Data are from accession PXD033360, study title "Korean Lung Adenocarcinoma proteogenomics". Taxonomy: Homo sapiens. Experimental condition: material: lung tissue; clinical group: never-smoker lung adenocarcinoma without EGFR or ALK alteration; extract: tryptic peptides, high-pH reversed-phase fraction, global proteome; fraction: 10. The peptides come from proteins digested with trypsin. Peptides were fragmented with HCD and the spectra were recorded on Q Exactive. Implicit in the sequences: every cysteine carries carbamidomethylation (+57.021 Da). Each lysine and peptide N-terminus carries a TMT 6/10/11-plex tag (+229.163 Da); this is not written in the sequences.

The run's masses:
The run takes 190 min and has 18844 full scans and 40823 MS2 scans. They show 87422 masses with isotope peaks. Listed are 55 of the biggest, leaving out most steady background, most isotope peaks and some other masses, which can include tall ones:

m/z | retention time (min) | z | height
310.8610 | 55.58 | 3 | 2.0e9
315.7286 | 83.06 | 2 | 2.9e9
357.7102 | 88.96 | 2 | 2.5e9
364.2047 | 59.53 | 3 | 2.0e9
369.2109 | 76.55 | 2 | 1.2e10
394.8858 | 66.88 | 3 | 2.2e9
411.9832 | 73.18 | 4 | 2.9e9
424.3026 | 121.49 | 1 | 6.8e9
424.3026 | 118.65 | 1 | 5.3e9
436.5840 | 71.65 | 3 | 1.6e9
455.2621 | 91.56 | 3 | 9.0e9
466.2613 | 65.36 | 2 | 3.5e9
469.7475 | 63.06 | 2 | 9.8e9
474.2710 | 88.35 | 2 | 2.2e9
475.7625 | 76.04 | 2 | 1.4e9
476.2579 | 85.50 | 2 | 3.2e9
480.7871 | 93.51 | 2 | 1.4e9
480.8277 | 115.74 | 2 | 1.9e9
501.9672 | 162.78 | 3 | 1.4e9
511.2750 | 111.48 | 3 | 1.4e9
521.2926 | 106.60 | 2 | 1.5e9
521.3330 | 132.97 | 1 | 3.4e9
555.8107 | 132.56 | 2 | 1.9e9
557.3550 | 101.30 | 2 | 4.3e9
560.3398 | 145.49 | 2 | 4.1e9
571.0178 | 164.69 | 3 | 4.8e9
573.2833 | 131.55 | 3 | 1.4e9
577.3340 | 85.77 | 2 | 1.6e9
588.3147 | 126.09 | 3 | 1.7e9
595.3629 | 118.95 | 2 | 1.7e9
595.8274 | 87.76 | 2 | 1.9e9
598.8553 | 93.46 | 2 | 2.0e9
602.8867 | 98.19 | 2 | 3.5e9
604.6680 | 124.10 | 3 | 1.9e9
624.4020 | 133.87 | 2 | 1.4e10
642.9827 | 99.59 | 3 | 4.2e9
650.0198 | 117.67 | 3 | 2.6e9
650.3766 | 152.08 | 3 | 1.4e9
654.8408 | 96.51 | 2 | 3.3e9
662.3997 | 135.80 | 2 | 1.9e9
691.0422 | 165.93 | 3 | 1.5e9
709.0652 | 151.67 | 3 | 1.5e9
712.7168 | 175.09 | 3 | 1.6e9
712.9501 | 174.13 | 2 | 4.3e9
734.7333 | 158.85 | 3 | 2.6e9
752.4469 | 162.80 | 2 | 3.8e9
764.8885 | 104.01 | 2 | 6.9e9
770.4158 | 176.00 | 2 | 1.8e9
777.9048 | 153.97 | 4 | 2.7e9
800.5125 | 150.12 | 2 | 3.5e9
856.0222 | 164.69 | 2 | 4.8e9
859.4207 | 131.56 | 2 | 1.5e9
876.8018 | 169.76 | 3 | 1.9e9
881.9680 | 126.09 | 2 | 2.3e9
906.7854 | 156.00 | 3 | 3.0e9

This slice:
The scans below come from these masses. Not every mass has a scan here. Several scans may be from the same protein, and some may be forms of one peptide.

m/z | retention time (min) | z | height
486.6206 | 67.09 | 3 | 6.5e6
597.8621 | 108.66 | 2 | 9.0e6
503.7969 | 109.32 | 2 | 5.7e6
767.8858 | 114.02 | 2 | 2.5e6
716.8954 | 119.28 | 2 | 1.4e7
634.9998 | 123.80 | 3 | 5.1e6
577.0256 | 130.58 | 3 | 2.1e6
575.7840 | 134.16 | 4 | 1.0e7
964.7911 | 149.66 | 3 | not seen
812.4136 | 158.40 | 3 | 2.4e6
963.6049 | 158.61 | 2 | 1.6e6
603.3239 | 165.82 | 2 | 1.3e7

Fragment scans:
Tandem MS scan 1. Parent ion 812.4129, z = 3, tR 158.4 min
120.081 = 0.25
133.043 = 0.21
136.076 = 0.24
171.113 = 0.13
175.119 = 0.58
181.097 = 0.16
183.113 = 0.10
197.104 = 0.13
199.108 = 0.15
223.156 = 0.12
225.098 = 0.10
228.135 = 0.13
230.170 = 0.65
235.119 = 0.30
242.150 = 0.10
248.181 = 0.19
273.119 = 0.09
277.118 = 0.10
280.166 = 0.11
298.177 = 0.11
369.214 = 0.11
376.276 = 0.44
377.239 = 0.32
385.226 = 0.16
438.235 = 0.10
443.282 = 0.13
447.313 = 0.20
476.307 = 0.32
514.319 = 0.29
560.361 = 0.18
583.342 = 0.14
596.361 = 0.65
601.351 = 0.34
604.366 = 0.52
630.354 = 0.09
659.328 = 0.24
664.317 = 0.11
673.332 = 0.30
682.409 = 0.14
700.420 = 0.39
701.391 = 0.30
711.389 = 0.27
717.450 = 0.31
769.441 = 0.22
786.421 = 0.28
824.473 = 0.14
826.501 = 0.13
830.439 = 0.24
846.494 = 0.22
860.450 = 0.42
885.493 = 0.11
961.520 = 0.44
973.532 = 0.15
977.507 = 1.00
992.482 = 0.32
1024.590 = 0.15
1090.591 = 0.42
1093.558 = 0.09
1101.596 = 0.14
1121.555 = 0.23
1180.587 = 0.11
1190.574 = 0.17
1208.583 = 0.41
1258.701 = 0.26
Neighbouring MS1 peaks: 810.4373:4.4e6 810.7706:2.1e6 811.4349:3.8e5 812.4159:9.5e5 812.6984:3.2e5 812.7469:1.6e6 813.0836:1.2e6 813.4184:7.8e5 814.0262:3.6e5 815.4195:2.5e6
Ion assignments:
- 175.119: y(1) +R
- 701.391: y(6)
- 830.439: y(7) +E
- 977.507: y(8) +F
- 1090.591: y(9) +I
- 377.239: b(1) +F
- 476.307: b(2) +V
- 604.366: b(3) +Q
- 717.450: b(4) +L
- 846.494: b(5) +E
- 961.520: b(6) +D
- 1121.555: b(7) +C
- 1208.583: b(8) +S
- 673.332: b(9)^2 +H
- 273.119: y(2)-NH3
- 700.420: b(4)-NH3
- 1190.574: b(8)-H2O
- 664.317: b(9)-H2O^2
- 1093.558: a(7)
- 1180.587: a(8)
- 197.104: int SH-CO
- 225.098: int SH
- 228.135: int VQ
- 242.150: int QL
- 277.118: int FE
- 120.081: immonium F
- 133.043: immonium C(cam)
- 230.170: tag ion
Proposed peptide: FVQLEDCSHIFEVQALDR
Estimated confidence: confident

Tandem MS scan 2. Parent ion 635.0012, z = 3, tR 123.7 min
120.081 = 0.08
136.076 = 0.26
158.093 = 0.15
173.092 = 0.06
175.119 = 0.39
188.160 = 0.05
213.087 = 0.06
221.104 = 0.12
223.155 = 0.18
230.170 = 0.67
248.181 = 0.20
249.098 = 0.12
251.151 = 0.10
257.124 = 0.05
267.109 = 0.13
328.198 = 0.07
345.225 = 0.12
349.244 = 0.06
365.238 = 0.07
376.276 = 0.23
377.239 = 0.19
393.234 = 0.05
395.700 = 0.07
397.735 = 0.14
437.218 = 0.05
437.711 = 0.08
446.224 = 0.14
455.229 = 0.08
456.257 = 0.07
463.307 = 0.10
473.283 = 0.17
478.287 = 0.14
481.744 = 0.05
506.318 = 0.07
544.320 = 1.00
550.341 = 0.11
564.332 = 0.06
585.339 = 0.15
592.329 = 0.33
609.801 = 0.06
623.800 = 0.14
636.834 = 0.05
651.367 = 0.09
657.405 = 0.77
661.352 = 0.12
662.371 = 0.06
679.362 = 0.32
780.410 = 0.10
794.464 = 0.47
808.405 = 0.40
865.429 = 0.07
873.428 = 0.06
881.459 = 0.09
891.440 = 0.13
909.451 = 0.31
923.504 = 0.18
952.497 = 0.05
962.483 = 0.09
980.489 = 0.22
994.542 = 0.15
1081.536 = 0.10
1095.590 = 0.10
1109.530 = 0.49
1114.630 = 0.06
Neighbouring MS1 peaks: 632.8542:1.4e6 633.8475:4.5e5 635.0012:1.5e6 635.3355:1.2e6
Ion assignments:
- 175.119: y(1) +R
- 345.225: y(3) +GL
- 473.283: y(4) +Q
- 544.320: y(5) +A
- 657.405: y(6) +I
- 794.464: y(7) +H
- 397.735: y(7)^2
- 923.504: y(8) +E
- 994.542: y(9) +A
- 1095.590: y(10) +T
- 377.239: b(1) +F
- 478.287: b(2) +T
- 592.329: b(3) +N
- 679.362: b(4) +S
- 808.405: b(5) +E
- 909.451: b(6) +T
- 980.489: b(7) +A
- 1109.530: b(8) +E
- 623.800: b(9)^2 +H
- 158.093: y(1)-NH3
- 328.198: y(3)-NH3
- 456.257: y(4)-NH3
- 661.352: b(4)-H2O
- 891.440: b(6)-H2O
- 962.483: b(7)-H2O
- 349.244: a(1)
- 564.332: a(3)
- 651.367: a(4)
- 780.410: a(5)
- 881.459: a(6)
- 952.497: a(7)
- 1081.536: a(8)
- 173.092: int TA
- 223.155: int HI-CO
- 249.098: int EH-H2O
- 251.151: int HI
- 257.124: int AQG
- 267.109: int EH
- 120.081: immonium F
- 230.170: tag ion
Proposed peptide: FTNSETAEHIAQGLR
Estimated confidence: confident

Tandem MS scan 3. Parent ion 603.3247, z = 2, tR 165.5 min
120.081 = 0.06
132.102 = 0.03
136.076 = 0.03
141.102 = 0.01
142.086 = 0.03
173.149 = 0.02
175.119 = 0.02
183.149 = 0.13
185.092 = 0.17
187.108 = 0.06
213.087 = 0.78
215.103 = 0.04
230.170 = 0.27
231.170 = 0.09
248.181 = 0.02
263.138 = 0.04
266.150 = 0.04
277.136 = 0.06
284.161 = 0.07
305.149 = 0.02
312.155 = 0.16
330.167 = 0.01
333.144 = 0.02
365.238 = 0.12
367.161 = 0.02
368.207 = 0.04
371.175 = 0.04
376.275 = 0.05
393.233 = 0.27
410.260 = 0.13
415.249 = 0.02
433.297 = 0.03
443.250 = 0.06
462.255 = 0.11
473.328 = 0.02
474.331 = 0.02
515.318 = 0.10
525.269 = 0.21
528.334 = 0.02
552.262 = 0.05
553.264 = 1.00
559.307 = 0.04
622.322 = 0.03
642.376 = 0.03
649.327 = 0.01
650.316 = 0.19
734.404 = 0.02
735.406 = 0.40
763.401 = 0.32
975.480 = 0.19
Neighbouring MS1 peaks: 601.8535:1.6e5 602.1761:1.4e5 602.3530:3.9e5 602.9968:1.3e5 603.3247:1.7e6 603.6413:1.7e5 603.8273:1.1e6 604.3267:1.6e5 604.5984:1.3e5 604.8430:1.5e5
Ion assignments:
- 132.102: y(1) +L
- 231.170: y(2) +V
- 443.250: y(4) +PD
- 393.233: b(1) +Y
- 553.264: b(2) +C
- 650.316: b(3) +P
- 763.401: b(4) +I
- 975.480: b(6) +PD
- 365.238: a(1)
- 525.269: a(2)
- 622.322: a(3)
- 735.406: a(4)
- 185.092: int PD-CO
- 187.108: int DV-CO
- 213.087: int PD
- 215.103: int DV
- 312.155: int PDV
- 371.175: int CPI
- 136.076: immonium Y
- 230.170: tag ion
Proposed peptide: YCPIPDVL
Estimated confidence: confident

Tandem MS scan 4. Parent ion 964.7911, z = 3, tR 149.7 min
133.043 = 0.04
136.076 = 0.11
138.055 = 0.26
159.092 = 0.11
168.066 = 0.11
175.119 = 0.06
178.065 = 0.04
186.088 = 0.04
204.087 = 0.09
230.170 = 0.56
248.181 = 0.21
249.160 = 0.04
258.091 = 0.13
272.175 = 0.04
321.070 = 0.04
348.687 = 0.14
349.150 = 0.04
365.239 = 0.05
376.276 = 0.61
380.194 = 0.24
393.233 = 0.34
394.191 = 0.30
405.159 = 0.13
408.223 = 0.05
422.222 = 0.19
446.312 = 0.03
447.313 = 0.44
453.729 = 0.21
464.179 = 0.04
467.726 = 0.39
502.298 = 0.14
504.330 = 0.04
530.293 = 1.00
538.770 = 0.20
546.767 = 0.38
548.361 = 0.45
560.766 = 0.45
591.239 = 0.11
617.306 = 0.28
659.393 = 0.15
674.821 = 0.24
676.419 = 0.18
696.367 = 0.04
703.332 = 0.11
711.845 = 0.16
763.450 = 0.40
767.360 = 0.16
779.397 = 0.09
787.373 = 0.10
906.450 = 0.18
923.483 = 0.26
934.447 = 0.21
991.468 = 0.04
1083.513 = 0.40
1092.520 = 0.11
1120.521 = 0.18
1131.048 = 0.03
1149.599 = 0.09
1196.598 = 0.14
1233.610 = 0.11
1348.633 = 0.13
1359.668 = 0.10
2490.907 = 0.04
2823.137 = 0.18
Ion assignments:
- 376.276: y(1) +K
- 447.313: y(2) +A
- 548.361: y(3) +T
- 676.419: y(4) +Q
- 763.450: y(5) +S
- 923.483: y(6) +C
- 1083.513: y(7) +C
- 1196.598: y(8) +L
- 1359.668: y(9) +Y
- 393.233: b(1) +Y
- 530.293: b(2) +H
- 787.373: b(4) +PC
- 394.191: b(4)^2
- 934.447: b(5) +F
- 467.726: b(5)^2
- 1120.521: b(6) +W
- 560.766: b(6)^2
- 1233.610: b(7) +I
- 617.306: b(7)^2
- 1348.633: b(8) +D
- 674.821: b(8)^2
- 703.332: b(9)^2 +G
- 767.360: b(10)^2 +Q
- 659.393: y(4)-NH3
- 906.450: y(6)-NH3
- 453.729: y(6)-NH3^2
- 365.239: a(1)
- 502.298: a(2)
- 186.088: int GQ
- 258.091: int PC
- 321.070: int CC
- 349.150: int GQY
- 405.159: int PCF
- 464.179: int DGQY
- 591.239: int PCFW
- 133.043: immonium C(cam)
- 136.076: immonium Y
- 159.092: immonium W
- 230.170: tag ion
Proposed peptide: YHPCFWIDGQYLCCSQTAK
Estimated confidence: confident

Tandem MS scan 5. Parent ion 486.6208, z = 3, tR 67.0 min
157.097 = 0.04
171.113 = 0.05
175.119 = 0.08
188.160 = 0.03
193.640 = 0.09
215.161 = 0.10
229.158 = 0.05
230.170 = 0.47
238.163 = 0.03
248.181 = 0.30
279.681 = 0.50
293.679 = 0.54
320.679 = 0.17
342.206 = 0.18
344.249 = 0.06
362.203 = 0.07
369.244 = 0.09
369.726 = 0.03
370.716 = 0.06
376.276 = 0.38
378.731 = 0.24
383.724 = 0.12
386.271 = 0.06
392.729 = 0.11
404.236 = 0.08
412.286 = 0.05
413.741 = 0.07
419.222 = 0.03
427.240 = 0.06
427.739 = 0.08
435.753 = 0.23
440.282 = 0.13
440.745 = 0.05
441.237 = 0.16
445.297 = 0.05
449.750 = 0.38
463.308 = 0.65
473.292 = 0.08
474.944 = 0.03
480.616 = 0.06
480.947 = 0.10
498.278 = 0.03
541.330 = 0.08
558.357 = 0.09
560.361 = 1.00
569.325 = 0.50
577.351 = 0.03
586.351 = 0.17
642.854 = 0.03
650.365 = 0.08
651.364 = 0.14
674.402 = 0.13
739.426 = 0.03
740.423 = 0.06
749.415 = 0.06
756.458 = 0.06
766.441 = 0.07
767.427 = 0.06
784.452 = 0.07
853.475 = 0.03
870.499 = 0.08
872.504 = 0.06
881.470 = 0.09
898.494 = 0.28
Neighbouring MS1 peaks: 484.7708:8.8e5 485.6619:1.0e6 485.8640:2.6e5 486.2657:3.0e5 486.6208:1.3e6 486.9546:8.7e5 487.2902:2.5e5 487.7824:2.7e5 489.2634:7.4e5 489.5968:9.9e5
Ion assignments:
- 376.276: y(1) +K
- 463.308: y(2) +S
- 560.361: y(3) +P
- 674.402: y(4) +N
- 872.504: y(6) +PT
- 386.271: b(1) +R
- 193.640: b(1)^2
- 229.158: b(2)^2 +A
- 586.351: b(3) +E
- 293.679: b(3)^2
- 342.206: b(4)^2 +P
- 784.452: b(5) +T
- 392.729: b(5)^2
- 898.494: b(6) +N
- 449.750: b(6)^2
- 498.278: b(7)^2 +P
- 445.297: y(2)-H2O
- 440.282: b(2)-NH3
- 569.325: b(3)-NH3
- 766.441: b(5)-H2O
- 767.427: b(5)-NH3
- 383.724: b(5)-H2O^2
- 881.470: b(6)-NH3
- 440.745: b(6)-H2O^2
- 441.237: b(6)-NH3^2
- 558.357: a(3)
- 756.458: a(5)
- 870.499: a(6)
- 480.616: prec-H2O^3
- 480.947: prec-NH3^3
- 230.170: tag ion
Proposed peptide: RAEPTNPSK
Estimated confidence: confident

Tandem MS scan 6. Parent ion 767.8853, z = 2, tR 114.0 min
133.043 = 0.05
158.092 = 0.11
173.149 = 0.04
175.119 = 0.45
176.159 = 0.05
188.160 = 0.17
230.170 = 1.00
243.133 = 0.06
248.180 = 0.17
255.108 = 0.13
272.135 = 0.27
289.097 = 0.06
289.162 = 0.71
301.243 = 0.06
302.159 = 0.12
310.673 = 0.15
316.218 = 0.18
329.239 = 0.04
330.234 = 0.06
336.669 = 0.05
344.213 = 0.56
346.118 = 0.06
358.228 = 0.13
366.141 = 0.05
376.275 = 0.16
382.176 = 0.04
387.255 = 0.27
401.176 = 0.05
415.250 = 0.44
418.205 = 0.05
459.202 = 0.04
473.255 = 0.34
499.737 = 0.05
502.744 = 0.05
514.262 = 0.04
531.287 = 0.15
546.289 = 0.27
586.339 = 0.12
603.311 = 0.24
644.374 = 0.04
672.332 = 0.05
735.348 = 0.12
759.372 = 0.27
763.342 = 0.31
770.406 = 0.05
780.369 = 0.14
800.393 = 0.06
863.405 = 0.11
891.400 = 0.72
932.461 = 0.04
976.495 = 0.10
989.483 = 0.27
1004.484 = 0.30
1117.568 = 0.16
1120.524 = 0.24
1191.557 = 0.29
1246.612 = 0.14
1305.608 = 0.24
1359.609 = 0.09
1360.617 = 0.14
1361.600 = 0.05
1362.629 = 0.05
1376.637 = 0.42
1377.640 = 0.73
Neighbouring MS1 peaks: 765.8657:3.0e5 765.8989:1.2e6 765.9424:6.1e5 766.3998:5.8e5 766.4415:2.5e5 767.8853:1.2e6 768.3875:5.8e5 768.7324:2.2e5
Ion assignments:
- 175.119: y(1) +R
- 289.162: y(2) +N
- 418.205: y(3) +E
- 531.287: y(4) +L
- 644.374: y(5) +I
- 932.461: y(7) +CQ
- 989.483: y(8) +G
- 1120.524: y(9) +M
- 1191.557: y(10) +A
- 344.213: b(1) +N
- 415.250: b(2) +A
- 546.289: b(3) +M
- 603.311: b(4) +G
- 763.342: b(5) +C
- 891.400: b(6) +Q
- 1004.484: b(7) +I
- 1117.568: b(8) +L
- 1246.612: b(9) +E
- 158.092: y(1)-NH3
- 272.135: y(2)-NH3
- 401.176: y(3)-NH3
- 514.262: y(4)-NH3
- 316.218: a(1)
- 387.255: a(2)
- 735.348: a(5)
- 863.405: a(6)
- 976.495: a(7)
- 759.372: prec-NH3^2
- 243.133: int LE
- 289.097: int CQ
- 346.118: int GCQ
- 459.202: int GCQI
- 133.043: immonium C(cam)
- 230.170: tag ion
Proposed peptide: NAMGCQILENR
Estimated confidence: confident

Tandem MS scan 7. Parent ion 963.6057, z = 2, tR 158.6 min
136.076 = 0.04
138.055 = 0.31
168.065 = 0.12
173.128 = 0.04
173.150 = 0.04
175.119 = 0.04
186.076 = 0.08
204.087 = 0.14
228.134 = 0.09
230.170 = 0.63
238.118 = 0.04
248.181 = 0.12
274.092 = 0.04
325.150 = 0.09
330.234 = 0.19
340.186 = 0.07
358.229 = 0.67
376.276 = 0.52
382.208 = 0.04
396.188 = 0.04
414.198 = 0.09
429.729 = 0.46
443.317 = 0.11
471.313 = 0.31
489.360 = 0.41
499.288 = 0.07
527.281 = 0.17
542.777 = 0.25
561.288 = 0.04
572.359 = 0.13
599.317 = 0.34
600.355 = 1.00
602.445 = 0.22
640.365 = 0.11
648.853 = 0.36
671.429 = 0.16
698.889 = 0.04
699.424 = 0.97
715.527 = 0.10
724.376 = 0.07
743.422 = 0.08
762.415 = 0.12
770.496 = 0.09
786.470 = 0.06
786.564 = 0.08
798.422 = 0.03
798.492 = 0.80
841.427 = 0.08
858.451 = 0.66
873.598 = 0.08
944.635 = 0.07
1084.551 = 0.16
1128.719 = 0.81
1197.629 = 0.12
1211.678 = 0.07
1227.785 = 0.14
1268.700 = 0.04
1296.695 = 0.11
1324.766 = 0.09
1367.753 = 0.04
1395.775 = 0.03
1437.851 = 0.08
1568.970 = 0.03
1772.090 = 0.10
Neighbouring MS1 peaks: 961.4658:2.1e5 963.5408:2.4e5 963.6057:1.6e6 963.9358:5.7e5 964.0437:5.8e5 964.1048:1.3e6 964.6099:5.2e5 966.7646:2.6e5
Ion assignments:
- 376.276: y(1) +K
- 489.360: y(2) +I
- 602.445: y(3) +I
- 715.527: y(4) +L
- 786.564: y(5) +A
- 873.598: y(6) +S
- 944.635: y(7) +A
- 1128.719: y(9) +PS
- 1227.785: y(10) +V
- 1568.970: y(13) +IEV
- 358.229: b(1) +Q
- 471.313: b(2) +I
- 600.355: b(3) +E
- 699.424: b(4) +V
- 798.492: b(5) +V
- 1211.678: b(10)
- 1324.766: b(11) +L
- 1437.851: b(12) +I
- 330.234: a(1)
- 443.317: a(2)
- 572.359: a(3)
- 671.429: a(4)
- 770.496: a(5)
- 414.198: int PSASA
- 527.281: int PSASAL
- 230.170: tag ion
Proposed peptide: QIEVVPSASALIIK
Estimated confidence: confident

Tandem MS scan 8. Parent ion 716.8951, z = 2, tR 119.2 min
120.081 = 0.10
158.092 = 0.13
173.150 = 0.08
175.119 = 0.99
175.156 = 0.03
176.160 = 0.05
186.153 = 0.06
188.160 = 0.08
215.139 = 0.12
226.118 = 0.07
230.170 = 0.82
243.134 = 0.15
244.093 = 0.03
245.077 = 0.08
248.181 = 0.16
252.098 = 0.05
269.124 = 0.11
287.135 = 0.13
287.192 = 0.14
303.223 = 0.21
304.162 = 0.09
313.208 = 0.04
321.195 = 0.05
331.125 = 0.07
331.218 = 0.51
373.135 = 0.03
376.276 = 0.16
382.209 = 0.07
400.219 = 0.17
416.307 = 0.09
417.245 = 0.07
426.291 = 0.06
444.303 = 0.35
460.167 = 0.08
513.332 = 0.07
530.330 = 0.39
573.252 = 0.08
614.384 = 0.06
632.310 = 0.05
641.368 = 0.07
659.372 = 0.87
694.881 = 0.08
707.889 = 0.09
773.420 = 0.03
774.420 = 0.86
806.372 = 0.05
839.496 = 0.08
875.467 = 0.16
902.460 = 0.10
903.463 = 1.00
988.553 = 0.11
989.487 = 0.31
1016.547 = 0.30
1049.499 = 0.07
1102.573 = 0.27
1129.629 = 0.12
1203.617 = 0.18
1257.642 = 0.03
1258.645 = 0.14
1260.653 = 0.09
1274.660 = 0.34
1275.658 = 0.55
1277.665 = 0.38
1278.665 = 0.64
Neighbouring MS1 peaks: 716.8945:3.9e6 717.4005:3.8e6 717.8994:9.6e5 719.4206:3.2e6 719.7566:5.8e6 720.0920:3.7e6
Ion assignments:
- 175.119: y(1) +R
- 304.162: y(2) +E
- 417.245: y(3) +L
- 530.330: y(4) +I
- 659.372: y(5) +E
- 902.460: y(7) +QD
- 989.487: y(8) +S
- 1102.573: y(9) +I
- 331.218: b(1) +T
- 444.303: b(2) +I
- 774.420: b(5) +SQD
- 903.463: b(6) +E
- 1016.547: b(7) +I
- 1129.629: b(8) +L
- 158.092: y(1)-NH3
- 287.135: y(2)-NH3
- 400.219: y(3)-NH3
- 641.368: y(5)-H2O
- 426.291: b(2)-H2O
- 303.223: a(1)
- 416.307: a(2)
- 875.467: a(6)
- 988.553: a(7)
- 707.889: prec-H2O^2
- 215.139: int EI-CO
- 243.134: int EI
- 244.093: int QD
- 245.077: int DE
- 331.125: int SQD
- 373.135: int QDE
- 460.167: int SQDE
- 230.170: tag ion
Proposed peptide: TISQDEILER
Estimated confidence: confident

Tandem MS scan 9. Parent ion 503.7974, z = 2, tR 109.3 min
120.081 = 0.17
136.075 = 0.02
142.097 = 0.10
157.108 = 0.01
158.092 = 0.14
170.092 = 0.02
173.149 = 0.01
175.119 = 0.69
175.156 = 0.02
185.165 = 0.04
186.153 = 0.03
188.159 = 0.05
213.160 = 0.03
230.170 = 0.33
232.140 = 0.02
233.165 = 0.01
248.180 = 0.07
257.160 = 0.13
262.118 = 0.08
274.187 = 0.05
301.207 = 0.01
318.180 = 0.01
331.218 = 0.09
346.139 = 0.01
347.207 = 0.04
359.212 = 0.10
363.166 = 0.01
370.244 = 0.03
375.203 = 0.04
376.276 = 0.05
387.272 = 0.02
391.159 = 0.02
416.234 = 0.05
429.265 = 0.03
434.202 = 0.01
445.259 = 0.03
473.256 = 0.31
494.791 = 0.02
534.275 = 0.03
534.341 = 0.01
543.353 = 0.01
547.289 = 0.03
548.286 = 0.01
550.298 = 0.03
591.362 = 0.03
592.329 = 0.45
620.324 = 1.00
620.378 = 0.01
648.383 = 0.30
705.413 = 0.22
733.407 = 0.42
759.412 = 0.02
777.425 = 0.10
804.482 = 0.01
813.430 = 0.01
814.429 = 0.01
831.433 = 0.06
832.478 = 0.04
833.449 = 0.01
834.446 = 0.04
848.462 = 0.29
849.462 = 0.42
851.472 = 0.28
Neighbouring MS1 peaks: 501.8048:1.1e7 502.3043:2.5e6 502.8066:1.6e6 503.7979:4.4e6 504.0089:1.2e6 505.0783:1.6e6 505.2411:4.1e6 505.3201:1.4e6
Ion assignments:
- 175.119: y(1) +R
- 274.187: y(2) +V
- 387.272: y(3) +I
- 534.341: y(4) +F
- 591.362: y(5) +G
- 648.383: y(6) +G
- 359.212: b(1) +E
- 416.234: b(2) +G
- 473.256: b(3) +G
- 620.324: b(4) +F
- 733.407: b(5) +I
- 832.478: b(6) +V
- 157.108: y(1)-H2O
- 158.092: y(1)-NH3
- 257.160: y(2)-NH3
- 370.244: y(3)-NH3
- 331.218: a(1)
- 445.259: a(3)
- 592.329: a(4)
- 705.413: a(5)
- 804.482: a(6)
- 494.791: prec-H2O^2
- 185.165: int IV-CO
- 213.160: int IV
- 262.118: int GGF
- 318.180: int GFI
- 375.203: int GGFI
- 120.081: immonium F
- 230.170: tag ion
Proposed peptide: EGGFIVR
Estimated confidence: confident

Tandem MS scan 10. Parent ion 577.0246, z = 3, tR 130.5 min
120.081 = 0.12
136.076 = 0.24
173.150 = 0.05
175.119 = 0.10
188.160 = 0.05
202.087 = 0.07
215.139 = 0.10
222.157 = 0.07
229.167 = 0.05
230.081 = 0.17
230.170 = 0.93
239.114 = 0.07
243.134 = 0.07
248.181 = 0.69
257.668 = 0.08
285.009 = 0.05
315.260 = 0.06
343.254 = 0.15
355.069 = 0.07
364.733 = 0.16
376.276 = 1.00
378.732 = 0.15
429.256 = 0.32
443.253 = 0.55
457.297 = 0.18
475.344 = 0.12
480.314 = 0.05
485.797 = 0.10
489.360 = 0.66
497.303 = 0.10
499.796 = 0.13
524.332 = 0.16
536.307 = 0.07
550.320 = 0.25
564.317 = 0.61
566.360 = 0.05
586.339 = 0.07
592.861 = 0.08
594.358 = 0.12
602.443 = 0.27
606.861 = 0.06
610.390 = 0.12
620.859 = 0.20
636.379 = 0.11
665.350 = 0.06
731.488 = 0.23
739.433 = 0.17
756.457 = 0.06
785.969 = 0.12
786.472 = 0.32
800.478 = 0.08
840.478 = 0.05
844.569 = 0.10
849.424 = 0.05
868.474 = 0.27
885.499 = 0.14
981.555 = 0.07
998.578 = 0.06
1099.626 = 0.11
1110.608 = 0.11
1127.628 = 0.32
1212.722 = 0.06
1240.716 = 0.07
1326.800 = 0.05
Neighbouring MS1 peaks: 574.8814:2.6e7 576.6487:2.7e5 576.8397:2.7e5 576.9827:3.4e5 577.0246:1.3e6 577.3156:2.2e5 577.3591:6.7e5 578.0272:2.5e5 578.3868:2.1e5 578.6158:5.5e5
Ion assignments:
- 376.276: y(1) +K
- 489.360: y(2) +I
- 602.443: y(3) +I
- 731.488: y(4) +E
- 844.569: y(5) +I
- 257.668: b(2)^2 +QR
- 756.457: b(4) +LE
- 378.732: b(4)^2
- 885.499: b(5) +E
- 443.253: b(5)^2
- 998.578: b(6) +I
- 499.796: b(6)^2
- 1127.628: b(7) +E
- 564.317: b(7)^2
- 1240.716: b(8) +I
- 620.859: b(8)^2
- 497.303: b(2)-NH3
- 610.390: b(3)-NH3
- 739.433: b(4)-NH3
- 868.474: b(5)-NH3
- 981.555: b(6)-NH3
- 1110.608: b(7)-NH3
- 1099.626: a(7)
- 1212.722: a(8)
- 215.139: int LE-CO
- 243.134: int LE
- 230.170: tag ion
Proposed peptide: QRLEEIEIIK
Estimated confidence: confident

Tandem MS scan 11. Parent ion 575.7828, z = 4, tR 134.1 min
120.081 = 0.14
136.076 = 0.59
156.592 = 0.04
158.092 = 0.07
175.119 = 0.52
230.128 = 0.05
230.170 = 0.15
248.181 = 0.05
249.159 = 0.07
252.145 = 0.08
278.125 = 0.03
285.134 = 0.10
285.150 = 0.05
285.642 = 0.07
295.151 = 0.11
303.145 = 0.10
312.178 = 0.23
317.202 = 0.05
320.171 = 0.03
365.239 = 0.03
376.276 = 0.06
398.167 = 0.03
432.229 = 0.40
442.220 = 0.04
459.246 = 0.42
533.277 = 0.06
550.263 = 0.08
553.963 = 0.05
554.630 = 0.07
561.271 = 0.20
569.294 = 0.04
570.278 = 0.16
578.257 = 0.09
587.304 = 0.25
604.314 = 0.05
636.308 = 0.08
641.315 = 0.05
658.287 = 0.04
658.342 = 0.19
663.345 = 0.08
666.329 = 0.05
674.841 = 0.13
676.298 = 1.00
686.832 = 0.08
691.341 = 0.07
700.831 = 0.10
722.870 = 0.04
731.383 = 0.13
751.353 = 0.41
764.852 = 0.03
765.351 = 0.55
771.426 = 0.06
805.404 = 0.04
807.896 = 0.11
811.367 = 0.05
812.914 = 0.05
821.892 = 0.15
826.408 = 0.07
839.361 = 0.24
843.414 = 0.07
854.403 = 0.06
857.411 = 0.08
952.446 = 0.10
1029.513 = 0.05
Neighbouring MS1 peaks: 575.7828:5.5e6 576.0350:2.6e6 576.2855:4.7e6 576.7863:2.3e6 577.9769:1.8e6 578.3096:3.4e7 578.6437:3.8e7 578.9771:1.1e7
Ion assignments:
- 175.119: y(1) +R
- 312.178: y(2) +H
- 156.592: y(2)^2
- 459.246: y(3) +F
- 230.128: y(3)^2
- 587.304: y(4) +Q
- 658.342: y(5) +A
- 771.426: y(6) +L
- 1029.513: y(8) +EE
- 674.841: y(10)^2 +YR
- 731.383: y(11)^2 +L
- 812.914: y(12)^2 +Y
- 317.202: b(1) +S
- 432.229: b(2) +D
- 561.271: b(3) +E
- 676.298: b(4) +D
- 839.361: b(5) +Y
- 952.446: b(6) +L
- 636.308: b(8)^2 +YR
- 700.831: b(9)^2 +E
- 765.351: b(10)^2 +E
- 821.892: b(11)^2 +L
- 857.411: b(12)^2 +A
- 158.092: y(1)-NH3
- 295.151: y(2)-NH3
- 442.220: y(3)-NH3
- 569.294: y(4)-H2O
- 570.278: y(4)-NH3
- 285.642: y(4)-NH3^2
- 641.315: y(5)-NH3
- 666.329: y(10)-NH3^2
- 722.870: y(11)-NH3^2
- 658.287: b(4)-H2O
- 533.277: a(3)
- 811.367: a(5)
- 285.134: int FH
- 320.171: int YR
- 578.257: int YREE
- 120.081: immonium F
- 136.076: immonium Y
- 230.170: tag ion
Proposed peptide: SDEDYLYREELAQFHR
Estimated confidence: confident

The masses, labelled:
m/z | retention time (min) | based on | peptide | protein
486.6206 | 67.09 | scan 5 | RAEPTNPSK | PYCARD
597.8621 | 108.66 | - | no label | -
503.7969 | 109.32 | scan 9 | EGGFIVR | BTK
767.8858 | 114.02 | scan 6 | NAMGCQILENR | BTK
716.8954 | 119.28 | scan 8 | TISQDEILER | EHHADH
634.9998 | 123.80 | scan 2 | FTNSETAEHIAQGLR | BTK
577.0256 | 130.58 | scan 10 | QRLEEIEIIK | ZNFX1
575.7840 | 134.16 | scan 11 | SDEDYLYREELAQFHR | POR
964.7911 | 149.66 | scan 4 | YHPCFWIDGQYLCCSQTAK | BTK
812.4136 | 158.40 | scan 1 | FVQLEDCSHIFEVQALDR | ZNFX1
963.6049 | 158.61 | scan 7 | QIEVVPSASALIIK | RPL12
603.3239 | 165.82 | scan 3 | YCPIPDVL | EHHADH

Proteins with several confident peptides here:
- Scans 1 and 10: 2 peptides of NFX1-type zinc finger-containing protein 1 (ZNFX1, Q9P2E3). These scans cover residues 1585-1602 and 1638-1647 of its 1918 residues.
- Scans 2, 4, 6 and 9: 4 peptides of Tyrosine-protein kinase BTK (BTK, Q06187). These scans cover residues 142-171, 301-307 and 601-615 of its 659 residues.
- Scans 3 and 8: 2 peptides of Peroxisomal bifunctional enzyme (EHHADH, Q08426). These scans cover residues 558-565 and 613-622 of its 723 residues.